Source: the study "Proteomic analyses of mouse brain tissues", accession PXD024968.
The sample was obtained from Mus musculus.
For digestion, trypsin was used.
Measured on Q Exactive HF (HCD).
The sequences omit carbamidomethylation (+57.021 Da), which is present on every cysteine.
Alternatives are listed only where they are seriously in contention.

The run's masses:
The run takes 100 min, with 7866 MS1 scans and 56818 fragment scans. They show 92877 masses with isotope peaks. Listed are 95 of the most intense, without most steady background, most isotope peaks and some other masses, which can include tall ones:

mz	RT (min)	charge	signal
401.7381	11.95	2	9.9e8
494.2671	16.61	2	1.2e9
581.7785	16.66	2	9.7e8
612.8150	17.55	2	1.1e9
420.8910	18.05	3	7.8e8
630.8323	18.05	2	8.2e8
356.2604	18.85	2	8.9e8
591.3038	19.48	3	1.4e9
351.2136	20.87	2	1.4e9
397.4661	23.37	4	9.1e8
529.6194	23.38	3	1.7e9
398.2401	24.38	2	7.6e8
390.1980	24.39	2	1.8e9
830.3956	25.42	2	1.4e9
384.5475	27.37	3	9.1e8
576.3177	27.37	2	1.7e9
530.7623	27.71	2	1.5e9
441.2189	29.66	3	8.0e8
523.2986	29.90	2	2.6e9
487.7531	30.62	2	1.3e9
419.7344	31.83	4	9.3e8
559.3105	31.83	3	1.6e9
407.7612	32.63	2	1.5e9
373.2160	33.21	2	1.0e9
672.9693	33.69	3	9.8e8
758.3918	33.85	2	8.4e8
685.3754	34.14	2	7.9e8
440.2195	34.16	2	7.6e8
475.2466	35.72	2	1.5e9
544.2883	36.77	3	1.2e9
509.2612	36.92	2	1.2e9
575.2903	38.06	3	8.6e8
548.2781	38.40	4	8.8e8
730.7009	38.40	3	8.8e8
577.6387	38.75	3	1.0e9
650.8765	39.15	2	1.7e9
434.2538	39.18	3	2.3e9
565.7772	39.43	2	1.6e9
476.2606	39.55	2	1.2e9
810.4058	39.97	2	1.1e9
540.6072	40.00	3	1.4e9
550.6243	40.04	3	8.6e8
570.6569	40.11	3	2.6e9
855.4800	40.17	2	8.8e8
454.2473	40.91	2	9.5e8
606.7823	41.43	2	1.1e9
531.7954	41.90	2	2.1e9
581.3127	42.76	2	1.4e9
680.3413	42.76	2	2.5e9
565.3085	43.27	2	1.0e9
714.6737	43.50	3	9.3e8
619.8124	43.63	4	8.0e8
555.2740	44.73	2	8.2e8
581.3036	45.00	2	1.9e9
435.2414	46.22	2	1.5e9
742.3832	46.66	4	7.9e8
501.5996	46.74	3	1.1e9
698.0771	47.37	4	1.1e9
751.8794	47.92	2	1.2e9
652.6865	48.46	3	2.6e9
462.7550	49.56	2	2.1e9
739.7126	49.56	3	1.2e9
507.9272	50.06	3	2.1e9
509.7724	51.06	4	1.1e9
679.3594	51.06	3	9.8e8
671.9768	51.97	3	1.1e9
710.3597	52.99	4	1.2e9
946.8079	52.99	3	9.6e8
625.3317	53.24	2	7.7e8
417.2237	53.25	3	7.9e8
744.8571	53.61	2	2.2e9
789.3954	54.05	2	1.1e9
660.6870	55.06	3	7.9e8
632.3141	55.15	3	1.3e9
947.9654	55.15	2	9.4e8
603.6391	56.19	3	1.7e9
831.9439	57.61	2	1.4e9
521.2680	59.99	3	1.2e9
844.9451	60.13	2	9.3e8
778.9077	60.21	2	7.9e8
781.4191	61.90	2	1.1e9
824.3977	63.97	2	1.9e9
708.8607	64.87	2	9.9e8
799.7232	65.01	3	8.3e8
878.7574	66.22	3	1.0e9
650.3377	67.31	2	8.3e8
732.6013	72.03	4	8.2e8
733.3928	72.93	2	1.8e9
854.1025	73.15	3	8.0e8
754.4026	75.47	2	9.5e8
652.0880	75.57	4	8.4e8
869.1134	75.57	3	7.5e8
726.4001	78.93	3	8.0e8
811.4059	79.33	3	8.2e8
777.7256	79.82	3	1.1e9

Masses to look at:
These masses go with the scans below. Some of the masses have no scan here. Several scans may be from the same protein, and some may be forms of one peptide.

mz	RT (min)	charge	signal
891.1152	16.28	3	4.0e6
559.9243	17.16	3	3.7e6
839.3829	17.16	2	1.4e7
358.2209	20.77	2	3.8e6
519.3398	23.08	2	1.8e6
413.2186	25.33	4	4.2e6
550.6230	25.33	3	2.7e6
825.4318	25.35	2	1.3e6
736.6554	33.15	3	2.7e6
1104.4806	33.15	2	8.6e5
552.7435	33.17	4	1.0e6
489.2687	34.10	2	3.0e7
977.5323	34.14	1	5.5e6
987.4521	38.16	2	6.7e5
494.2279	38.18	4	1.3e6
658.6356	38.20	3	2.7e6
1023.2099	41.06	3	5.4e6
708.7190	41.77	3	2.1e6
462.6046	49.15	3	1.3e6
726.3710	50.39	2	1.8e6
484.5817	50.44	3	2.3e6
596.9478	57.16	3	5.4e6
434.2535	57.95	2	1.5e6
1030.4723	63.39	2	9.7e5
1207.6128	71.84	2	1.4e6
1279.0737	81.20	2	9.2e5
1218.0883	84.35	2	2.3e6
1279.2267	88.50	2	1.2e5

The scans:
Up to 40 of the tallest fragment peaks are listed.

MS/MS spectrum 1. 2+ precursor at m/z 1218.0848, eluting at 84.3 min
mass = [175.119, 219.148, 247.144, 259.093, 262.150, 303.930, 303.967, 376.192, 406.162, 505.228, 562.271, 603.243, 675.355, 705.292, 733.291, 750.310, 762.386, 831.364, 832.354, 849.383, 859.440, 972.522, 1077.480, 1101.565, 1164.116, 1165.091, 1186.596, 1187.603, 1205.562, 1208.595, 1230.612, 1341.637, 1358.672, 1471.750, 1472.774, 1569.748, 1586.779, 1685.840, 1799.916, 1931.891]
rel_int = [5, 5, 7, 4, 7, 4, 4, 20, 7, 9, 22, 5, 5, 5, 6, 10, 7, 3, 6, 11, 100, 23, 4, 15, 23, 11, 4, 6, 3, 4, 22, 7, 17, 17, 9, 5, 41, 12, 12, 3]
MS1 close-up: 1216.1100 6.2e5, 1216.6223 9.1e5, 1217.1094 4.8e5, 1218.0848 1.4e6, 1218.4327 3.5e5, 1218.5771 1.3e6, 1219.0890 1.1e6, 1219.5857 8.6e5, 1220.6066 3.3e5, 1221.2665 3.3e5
Assigned peaks: y1 175.119, y2 262.150, y4 562.271, y5 675.355, y6 762.386, y7 859.440, y8 972.522, y9 1101.565, y10 1230.612, y11 1358.672, y12 1471.750, y13 1586.779, y14 1685.840, b2 247.144, b4 505.228, b6 750.310, b7 849.383, b9 1077.480, y11-NH3 1341.637, y13-NH3 1569.748, b6-NH3 733.291, b7-H2O 831.364, b7-NH3 832.354, a2 219.148, EE internal 259.093, FEE internal 406.162
Leading candidate: VFEEMNVDLQEELPSLWNSR
Certainty: secure, 99%
From: Myc box-dependent-interacting protein 1 (Bin1, O08539)

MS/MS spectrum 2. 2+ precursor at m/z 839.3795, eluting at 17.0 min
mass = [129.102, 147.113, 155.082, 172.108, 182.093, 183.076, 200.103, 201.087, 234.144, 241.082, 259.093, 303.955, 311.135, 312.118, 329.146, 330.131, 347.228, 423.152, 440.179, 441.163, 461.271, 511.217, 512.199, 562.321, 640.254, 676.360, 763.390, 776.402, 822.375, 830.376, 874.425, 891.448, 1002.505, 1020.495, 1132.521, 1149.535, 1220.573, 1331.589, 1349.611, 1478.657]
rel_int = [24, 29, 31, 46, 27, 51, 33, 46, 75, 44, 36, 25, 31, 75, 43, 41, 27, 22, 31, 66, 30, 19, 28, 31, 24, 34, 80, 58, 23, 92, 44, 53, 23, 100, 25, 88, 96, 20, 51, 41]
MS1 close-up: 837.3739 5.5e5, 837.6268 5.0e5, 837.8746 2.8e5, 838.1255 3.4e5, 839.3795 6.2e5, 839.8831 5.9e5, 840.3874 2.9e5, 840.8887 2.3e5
Assigned peaks: y1 147.113, y2 234.144, y3 347.228, y4 461.271, y5 562.321, y6 676.360, y7 763.390, y8 891.448, y9 1020.495, y10 1149.535, y11 1220.573, y12 1349.611, y13 1478.657, b2 200.103, b3 329.146, y1-H2O 129.102, y8-NH3 874.425, y10-NH3 1132.521, b2-H2O 182.093, b2-NH3 183.076, b3-H2O 311.135, b3-NH3 312.118, b4-H2O 440.179, b4-NH3 441.163, b5-H2O 511.217, b5-NH3 512.199, b6-H2O 640.254, a2 172.108, precursor-H2O²⁺ 830.376, AE internal 201.087, EE-H2O internal 241.082, EE internal 259.093, AEE internal 330.131
Leading candidate: QAEEAEEQSNTNLSK
Certainty: secure, 99%
From: Myosin-2 (Myh2, G3UW82)

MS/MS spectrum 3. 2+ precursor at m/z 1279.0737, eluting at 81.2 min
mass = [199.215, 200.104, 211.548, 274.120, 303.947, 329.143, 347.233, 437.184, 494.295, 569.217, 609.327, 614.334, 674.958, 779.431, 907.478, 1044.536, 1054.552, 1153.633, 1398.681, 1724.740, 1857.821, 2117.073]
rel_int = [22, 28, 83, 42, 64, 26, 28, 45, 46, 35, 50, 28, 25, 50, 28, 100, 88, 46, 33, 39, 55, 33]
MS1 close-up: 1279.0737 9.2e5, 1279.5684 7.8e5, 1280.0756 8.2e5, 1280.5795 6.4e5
Assigned peaks: y3 347.233, y4 494.295, y5 609.327, y7 779.431, y8 907.478, y9 1054.552, y10 1153.633, y16 1857.821, b5-H2O 569.217, AQ internal 200.104, EAQ internal 329.143
Leading candidate: EEAQEIDCNDEAVFQAVDFSLK
Certainty: probable, 90%
From: Kininogen-1 (Kng1, O08677)

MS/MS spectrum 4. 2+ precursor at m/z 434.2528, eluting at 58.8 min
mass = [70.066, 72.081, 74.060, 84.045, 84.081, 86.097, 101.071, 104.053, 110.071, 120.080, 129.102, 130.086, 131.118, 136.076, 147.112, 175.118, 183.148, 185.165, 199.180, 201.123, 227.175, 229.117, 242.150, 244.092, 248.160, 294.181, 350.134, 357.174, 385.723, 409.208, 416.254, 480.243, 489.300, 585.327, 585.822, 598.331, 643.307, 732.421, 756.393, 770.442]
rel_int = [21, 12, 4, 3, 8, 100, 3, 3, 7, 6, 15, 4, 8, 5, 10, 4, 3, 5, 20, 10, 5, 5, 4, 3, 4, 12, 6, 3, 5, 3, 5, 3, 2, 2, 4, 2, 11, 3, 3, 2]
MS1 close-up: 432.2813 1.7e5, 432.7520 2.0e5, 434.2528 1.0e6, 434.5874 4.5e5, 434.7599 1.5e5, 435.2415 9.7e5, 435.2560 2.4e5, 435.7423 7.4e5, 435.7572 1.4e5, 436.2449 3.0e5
Assigned peaks: y1 147.112, y2 248.160, y1-H2O 129.102, y1-NH3 130.086, imm. T 74.060, imm. K-NH3 84.081, imm. F 120.080
Leading candidate: KRFTSTK
Certainty: outside chance, 35%
Probable co-eluting peptide: ILYADFK/2 at m/z 435.24, with b2 227.175, y2 294.181, y3 409.208, y4 480.243, y5 643.307, y6 756.393

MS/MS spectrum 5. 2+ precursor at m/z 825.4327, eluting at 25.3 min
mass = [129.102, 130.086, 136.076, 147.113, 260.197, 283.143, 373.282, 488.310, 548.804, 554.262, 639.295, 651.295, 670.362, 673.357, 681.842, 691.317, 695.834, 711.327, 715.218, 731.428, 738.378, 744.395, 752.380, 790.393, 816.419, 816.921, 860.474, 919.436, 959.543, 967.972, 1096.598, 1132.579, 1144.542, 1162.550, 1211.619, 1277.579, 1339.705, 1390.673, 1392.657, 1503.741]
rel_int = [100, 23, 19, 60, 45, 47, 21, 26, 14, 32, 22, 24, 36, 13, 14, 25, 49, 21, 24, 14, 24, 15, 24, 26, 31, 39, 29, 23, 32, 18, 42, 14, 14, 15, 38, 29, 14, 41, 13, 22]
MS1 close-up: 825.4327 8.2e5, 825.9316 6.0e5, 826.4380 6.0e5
Assigned peaks: y1 147.113, y2 260.197, y3 373.282, y4 488.310, y6 731.428, y7 860.474, y8 959.543, y9 1096.598, y9²⁺ 548.804, y10 1211.619, y11 1339.705, y11²⁺ 670.362, b4 554.262, b5 691.317, b6 790.393, b7 919.436, b9 1162.550, b10 1277.579, b10²⁺ 639.295, b11 1390.673, b11²⁺ 695.834, b12 1503.741, b12²⁺ 752.380, y1-H2O 129.102, y1-NH3 130.086, b9-H2O 1144.542, a2 283.143, precursor-H2O²⁺ 816.419, precursor-NH3²⁺ 816.921, imm. Y 136.076
Leading candidate: YFKDHVEKDDIIK
Certainty: secure, 99%
From: Kelch-like protein 41 (Klhl41, A2AUC9)

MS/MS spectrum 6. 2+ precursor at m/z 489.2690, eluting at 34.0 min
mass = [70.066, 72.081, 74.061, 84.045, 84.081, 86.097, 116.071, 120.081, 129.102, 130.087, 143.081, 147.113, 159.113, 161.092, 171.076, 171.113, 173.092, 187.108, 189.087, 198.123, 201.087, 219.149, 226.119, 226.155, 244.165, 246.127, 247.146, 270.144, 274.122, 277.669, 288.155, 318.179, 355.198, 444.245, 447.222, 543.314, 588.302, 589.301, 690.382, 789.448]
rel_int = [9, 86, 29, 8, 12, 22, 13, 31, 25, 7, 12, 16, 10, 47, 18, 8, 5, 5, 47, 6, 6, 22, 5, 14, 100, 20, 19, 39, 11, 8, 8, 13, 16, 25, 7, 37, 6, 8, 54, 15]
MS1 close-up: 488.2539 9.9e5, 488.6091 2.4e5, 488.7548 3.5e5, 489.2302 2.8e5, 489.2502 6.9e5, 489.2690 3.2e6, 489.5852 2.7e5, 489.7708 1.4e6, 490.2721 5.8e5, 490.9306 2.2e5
Assigned peaks: y1 147.113, y2 244.165, y4 444.245, y5 543.314, y6 690.382, y7 789.448, b2 189.087, b3 288.155, y1-H2O 129.102, y1-NH3 130.087, y2-H2O 226.155, y3-H2O 355.198, b2-H2O 171.076, b3-H2O 270.144, a1 74.061, a2 161.092, SV-CO internal 159.113, VA internal 171.113, AE-CO internal 173.092, SV internal 187.108, AE internal 201.087, VF-CO internal 219.149, VF internal 247.146, FVA internal 318.179, FVAE internal 447.222, imm. P 70.066, imm. V 72.081, imm. E-H2O 84.045, imm. K-NH3 84.081, imm. F 120.081
Leading candidate: TSVFVAEPK
Certainty: secure, 99%
From: Myosin-2 (Myh2, G3UW82) (or a close relative)

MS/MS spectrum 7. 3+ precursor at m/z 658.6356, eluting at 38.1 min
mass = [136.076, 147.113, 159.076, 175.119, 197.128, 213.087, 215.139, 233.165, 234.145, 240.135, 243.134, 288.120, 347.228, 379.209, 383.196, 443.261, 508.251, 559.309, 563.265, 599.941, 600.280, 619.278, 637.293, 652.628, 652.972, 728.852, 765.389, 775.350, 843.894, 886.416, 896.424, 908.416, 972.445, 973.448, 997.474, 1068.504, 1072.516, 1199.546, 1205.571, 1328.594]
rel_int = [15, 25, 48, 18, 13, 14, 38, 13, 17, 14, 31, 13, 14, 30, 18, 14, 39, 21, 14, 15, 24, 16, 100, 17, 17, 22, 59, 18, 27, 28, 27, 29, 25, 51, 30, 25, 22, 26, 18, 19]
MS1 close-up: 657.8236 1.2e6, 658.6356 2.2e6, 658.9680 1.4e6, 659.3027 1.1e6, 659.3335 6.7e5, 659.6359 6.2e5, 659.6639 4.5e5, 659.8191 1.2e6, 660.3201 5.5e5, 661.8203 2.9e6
Assigned peaks: y1 175.119, y3 379.209, y4 508.251, y5 637.293, y6 765.389, y6²⁺ 383.196, y7 896.424, y8 997.474, y9 1068.504, y10 1199.546, y10²⁺ 600.280, y11 1328.594, y12²⁺ 728.852, y14²⁺ 843.894, y15²⁺ 908.416, b2 159.076, b3 288.120, b7 775.350, y5-H2O 619.278, precursor-H2O³⁺ 652.628
Leading candidate: SAETEKEMATMKEEFGR
Certainty: secure, 99%
From: Myosin-7 (Myh7, Q91Z83)

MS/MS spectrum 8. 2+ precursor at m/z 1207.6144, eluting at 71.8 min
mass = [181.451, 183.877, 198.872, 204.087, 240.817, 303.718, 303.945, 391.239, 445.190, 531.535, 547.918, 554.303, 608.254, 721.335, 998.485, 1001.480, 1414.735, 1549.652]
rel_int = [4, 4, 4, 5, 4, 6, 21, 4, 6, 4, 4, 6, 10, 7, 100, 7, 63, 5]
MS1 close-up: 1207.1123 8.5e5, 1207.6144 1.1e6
Assigned peaks: no assignments
Leading candidate: no peptide assigned

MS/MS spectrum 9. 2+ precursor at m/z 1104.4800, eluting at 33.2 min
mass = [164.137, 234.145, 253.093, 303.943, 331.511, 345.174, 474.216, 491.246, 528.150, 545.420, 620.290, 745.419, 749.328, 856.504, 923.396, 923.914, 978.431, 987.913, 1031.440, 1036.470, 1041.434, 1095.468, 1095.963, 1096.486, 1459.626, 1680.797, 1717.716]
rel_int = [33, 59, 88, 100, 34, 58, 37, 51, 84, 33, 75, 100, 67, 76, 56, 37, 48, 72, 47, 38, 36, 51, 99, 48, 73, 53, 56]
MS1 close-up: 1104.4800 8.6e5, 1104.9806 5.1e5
Assigned peaks: y2 234.145, y4 491.246, y5 620.290, y6 749.328, y8 1041.434, y13 1680.797, y15²⁺ 978.431, b2 253.093, b4 528.150, b11 1459.626, b13 1717.716, b14²⁺ 923.396, b15²⁺ 987.913, b16²⁺ 1031.440, y3-H2O 345.174, y4-NH3 474.216, precursor-H2O²⁺ 1095.468, precursor-NH3²⁺ 1095.963
Leading candidate: HDCDLLREQYEEEQESK
Certainty: secure, 99%
From: Myosin-2 (Myh2, G3UW82)

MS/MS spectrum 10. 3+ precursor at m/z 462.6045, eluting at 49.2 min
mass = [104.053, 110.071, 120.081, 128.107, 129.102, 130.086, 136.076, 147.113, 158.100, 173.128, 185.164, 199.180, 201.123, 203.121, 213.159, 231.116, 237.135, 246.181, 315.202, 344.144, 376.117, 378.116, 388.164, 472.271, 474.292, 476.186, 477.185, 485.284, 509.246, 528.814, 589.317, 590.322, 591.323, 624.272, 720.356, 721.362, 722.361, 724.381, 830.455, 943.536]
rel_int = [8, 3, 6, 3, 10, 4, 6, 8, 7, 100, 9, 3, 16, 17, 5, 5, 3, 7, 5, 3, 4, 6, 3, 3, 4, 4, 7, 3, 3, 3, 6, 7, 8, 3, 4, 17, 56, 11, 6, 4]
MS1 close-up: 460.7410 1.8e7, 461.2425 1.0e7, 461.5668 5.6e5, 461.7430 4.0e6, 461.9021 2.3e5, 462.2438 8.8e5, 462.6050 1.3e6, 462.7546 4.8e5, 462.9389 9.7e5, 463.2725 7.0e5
Assigned peaks: y1 147.113, y3 315.202, y7 830.455, y8 943.536, y8²⁺ 472.271, y9²⁺ 528.814, b2 231.116, y1-H2O 129.102, y1-NH3 130.086, y2-NH3 201.123, a2 203.121, LCN internal 388.164, imm. M 104.053
Leading candidate: MVVLLCNLKPAK
Certainty: secure, 99%
From: Aminoacyl tRNA synthase complex-interacting multifunctional protein 1 (Aimp1, P31230)

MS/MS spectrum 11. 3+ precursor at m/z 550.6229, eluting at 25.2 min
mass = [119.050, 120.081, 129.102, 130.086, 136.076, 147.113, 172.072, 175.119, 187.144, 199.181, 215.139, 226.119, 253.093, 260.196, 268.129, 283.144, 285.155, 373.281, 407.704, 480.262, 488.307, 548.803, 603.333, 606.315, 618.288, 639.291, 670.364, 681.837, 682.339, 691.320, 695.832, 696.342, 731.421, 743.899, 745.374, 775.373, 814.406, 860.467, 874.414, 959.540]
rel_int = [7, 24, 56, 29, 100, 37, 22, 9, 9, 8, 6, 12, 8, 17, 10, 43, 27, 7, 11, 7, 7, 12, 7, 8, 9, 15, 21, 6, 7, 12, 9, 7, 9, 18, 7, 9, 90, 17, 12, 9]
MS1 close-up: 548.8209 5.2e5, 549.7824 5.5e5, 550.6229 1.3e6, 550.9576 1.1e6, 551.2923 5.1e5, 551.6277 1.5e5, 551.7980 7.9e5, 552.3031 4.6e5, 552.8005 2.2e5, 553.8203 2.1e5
The same neutral mass as scan 5, at another charge and at about the same time. Shared peaks include scan 5's y2, y3, y4, y6, y7, y8, y9²⁺ and y11²⁺.
Assigned peaks: y1 147.113, y2 260.196, y3 373.281, y3²⁺ 187.144, y4 488.307, y5 603.333, y6 731.421, y7 860.467, y8 959.540, y9²⁺ 548.803, y10²⁺ 606.315, y11²⁺ 670.364, y12²⁺ 743.899, b5 691.320, b10²⁺ 639.291, b11²⁺ 695.832, y1-H2O 129.102, y1-NH3 130.086, a2 283.144, DH internal 253.093, imm. F 120.081, imm. Y 136.076
Leading candidate: YFKDHVEKDDIIK
Certainty: secure, 99%
From: Kelch-like protein 41 (Klhl41, A2AUC9)

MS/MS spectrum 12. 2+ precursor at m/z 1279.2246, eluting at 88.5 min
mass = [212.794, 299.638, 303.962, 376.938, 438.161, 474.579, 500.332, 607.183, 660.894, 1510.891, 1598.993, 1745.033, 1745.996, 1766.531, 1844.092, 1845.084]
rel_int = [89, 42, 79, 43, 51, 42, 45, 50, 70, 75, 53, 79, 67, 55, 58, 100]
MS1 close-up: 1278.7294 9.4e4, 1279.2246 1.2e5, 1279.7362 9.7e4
Assigned peaks: no assignments
Leading candidate: unknown

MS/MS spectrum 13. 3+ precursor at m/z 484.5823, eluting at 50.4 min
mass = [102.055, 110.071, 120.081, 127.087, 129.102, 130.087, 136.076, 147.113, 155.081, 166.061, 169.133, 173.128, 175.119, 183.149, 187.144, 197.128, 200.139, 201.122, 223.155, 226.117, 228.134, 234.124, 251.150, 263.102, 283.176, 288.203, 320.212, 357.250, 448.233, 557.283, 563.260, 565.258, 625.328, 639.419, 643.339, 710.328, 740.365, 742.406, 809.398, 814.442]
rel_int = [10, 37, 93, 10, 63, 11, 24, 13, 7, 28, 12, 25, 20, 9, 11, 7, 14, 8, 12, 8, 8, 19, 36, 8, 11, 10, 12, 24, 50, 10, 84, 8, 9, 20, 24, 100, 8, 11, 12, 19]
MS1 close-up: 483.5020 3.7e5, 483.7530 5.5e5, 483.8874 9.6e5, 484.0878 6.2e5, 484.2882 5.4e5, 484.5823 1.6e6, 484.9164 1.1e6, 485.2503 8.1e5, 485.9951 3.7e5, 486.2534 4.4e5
Assigned peaks: y1 175.119, y2 288.203, y3 448.233, y4 563.260, y5 710.328, y6 809.398, b2 200.139, b6 643.339, b7 742.406, b6-H2O 625.328, LS-CO internal 173.128, LS internal 201.122, NL internal 228.134, FD internal 263.102, imm. E 102.055, imm. F 120.081
Leading candidate: AKNLSEVFDCIR
Certainty: secure, 99%
From: Kelch-like protein 41 (Klhl41, A2AUC9)

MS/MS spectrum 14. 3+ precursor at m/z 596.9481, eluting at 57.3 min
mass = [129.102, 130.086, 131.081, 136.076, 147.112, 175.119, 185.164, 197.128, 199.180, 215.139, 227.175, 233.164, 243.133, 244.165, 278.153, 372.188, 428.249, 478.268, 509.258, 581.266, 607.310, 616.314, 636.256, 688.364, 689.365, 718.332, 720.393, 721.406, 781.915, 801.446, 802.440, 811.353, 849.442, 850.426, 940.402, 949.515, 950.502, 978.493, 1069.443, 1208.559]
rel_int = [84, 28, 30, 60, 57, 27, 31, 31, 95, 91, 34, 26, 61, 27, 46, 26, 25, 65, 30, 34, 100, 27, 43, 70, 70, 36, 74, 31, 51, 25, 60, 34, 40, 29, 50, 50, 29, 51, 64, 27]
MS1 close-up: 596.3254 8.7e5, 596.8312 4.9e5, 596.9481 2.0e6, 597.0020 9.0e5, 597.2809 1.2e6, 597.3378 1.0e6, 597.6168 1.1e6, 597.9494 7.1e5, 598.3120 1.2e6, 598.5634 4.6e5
Assigned peaks: y1 147.112, y2 278.153, y4 478.268, y5 607.310, y6 720.393, y7 849.442, y10 1208.559, b6 581.266, b8 811.353, b9 940.402, b10 1069.443, y1-H2O 129.102, y1-NH3 130.086, a2 131.081
Leading candidate: ASGEHVTEEEIESLMK
Certainty: secure, 99%
From: Troponin C, skeletal muscle (Tnnc2, P20801)

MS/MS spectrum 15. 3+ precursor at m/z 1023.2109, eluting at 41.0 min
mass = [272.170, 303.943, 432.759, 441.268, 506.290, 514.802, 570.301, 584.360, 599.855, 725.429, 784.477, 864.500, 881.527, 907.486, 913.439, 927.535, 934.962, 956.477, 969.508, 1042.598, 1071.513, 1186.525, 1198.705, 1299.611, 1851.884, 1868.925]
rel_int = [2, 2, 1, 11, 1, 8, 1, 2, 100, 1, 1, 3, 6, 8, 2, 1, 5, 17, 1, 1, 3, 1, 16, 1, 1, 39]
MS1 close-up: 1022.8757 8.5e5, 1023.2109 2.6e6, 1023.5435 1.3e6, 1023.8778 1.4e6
Assigned peaks: no assignments
Leading candidate: none found

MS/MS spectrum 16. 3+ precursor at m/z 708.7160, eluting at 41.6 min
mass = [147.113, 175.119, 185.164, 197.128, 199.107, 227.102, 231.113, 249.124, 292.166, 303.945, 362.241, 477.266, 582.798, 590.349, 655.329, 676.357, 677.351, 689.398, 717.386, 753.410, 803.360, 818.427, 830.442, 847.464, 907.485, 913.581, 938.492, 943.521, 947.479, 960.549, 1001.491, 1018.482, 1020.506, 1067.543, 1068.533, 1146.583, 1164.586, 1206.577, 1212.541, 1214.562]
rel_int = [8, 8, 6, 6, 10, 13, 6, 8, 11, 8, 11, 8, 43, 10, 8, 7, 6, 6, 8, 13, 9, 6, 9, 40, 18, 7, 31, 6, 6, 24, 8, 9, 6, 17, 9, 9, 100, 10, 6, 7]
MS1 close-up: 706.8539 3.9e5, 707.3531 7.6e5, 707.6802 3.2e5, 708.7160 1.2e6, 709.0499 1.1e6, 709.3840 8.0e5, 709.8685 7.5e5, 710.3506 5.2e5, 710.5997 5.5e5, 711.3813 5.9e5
Assigned peaks: y1 147.113, y3 362.241, y4 477.266, y5 590.349, y6 753.410, y8 938.492, y9 1067.543, y10 1164.586, y10²⁺ 582.798, b2 292.166, b6 689.398, b8 847.464, b9 960.549, y10-H2O 1146.583, b8-NH3 830.442, b9-NH3 943.521, PE-CO internal 199.107, PE internal 227.102
Leading candidate: YKVLNASAIPEGQYIDSKK
Certainty: secure, 99%
From: Myosin-2 (Myh2, G3UW82)

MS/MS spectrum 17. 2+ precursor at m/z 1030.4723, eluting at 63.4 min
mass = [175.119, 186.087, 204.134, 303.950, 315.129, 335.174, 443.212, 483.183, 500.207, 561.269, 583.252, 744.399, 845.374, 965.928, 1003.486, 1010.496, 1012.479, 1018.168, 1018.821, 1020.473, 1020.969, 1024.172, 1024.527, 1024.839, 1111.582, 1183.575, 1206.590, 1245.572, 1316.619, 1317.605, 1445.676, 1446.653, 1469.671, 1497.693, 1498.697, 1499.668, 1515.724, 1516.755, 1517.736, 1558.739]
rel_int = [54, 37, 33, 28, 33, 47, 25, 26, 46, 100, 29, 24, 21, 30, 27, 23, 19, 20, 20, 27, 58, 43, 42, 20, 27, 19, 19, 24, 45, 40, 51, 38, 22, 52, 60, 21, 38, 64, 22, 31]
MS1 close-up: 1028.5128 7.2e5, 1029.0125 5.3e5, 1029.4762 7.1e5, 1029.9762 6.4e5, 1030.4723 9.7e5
Assigned peaks: no assignments
Leading candidate: no confident match

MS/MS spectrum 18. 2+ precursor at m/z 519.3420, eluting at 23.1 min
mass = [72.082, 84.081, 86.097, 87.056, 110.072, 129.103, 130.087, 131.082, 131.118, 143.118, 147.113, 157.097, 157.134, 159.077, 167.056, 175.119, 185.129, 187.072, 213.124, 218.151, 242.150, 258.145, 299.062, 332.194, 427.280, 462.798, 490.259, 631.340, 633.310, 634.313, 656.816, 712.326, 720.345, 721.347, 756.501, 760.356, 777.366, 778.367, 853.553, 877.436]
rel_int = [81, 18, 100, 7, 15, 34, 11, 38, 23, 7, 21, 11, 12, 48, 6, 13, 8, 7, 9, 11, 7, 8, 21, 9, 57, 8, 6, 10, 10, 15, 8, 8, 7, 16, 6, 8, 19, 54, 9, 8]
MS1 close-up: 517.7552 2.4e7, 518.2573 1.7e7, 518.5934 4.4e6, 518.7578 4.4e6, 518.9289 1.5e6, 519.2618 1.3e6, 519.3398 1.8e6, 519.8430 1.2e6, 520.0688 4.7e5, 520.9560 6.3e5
Assigned peaks: y1 147.113, y7 756.501, y8 853.553, y8²⁺ 427.280, y9²⁺ 462.798, b2 185.129, y1-H2O 129.103, y1-NH3 130.087, a2 157.134, imm. K-NH3 84.081, imm. L/I 86.097
Leading candidate: IAPSKAPILK
Certainty: probable, 90%
From: Kininogen-1 (Kng1, O08677)
Probable co-eluting peptide: SAVGSGSWQR/2 at m/z 517.75, with b2 159.077, y1 175.119, b3 258.145, y5 633.310, y6 720.345, y7 777.366

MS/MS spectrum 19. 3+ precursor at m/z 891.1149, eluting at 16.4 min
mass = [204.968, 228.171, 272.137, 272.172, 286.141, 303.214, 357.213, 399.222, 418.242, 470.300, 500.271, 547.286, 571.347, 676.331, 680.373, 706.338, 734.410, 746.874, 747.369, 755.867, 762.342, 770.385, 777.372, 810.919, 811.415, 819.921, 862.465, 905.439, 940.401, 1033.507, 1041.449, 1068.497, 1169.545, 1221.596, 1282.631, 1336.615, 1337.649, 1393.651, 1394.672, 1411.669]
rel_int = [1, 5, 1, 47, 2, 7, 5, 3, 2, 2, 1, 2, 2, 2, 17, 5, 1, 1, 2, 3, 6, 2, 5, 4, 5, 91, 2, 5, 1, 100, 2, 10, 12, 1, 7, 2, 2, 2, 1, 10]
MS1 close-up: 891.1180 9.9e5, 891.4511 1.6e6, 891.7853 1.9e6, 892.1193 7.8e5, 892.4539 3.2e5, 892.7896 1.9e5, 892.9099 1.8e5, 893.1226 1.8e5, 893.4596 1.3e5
Assigned peaks: no assignments
Leading candidate: unidentified

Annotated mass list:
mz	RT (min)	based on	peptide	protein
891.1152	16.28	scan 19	unknown	-
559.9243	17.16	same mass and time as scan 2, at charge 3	QAEEAEEQSNTNLSK	Myh2
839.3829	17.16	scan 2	QAEEAEEQSNTNLSK	Myh2
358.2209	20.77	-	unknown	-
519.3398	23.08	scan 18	IAPSKAPILK	Kng1
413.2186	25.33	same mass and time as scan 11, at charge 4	YFKDHVEKDDIIK	Klhl41
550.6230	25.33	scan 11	YFKDHVEKDDIIK	Klhl41
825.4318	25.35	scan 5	YFKDHVEKDDIIK	Klhl41
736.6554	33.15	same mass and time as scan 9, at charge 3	HDCDLLREQYEEEQESK	Myh2
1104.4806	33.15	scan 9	HDCDLLREQYEEEQESK	Myh2
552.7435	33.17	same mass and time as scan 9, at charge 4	HDCDLLREQYEEEQESK	Myh2
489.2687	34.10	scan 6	TSVFVAEPK	Myh2 (or a close relative)
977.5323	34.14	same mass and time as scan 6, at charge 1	TSVFVAEPK	Myh2 (or a close relative)
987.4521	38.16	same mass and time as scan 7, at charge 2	SAETEKEMATMKEEFGR	Myh7
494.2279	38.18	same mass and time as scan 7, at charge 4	SAETEKEMATMKEEFGR	Myh7
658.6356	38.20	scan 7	SAETEKEMATMKEEFGR	Myh7
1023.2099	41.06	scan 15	unknown	-
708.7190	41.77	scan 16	YKVLNASAIPEGQYIDSKK	Myh2
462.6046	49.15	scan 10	MVVLLCNLKPAK	Aimp1
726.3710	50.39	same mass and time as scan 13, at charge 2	AKNLSEVFDCIR	Klhl41
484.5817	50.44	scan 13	AKNLSEVFDCIR	Klhl41
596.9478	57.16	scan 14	ASGEHVTEEEIESLMK	Tnnc2
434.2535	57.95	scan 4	KRFTSTK (only a guess)	-
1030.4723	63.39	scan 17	unknown	-
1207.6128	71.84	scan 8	unknown	-
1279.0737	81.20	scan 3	EEAQEIDCNDEAVFQAVDFSLK	Kng1
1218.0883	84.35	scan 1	VFEEMNVDLQEELPSLWNSR	Bin1
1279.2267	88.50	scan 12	unknown	-

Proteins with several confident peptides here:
- Scans 2, 6, 9 and 16: 4 peptides of Myosin-2 (Myh2, G3UW82). These scans cover residues 36-44, 729-747, 1345-1361 and 1888-1902 of its 1942 residues. 1 of the peptides could also come from a close relative.
- Scans 3 and 18: 2 peptides of Kininogen-1 (Kng1, O08677). These scans cover residues 21-42 and 127-136 of its 661 residues.
- Scans 5, 11 and 13: 2 peptides of Kelch-like protein 41 (Klhl41, A2AUC9). These scans cover residues 212-223 and 231-243 of its 606 residues.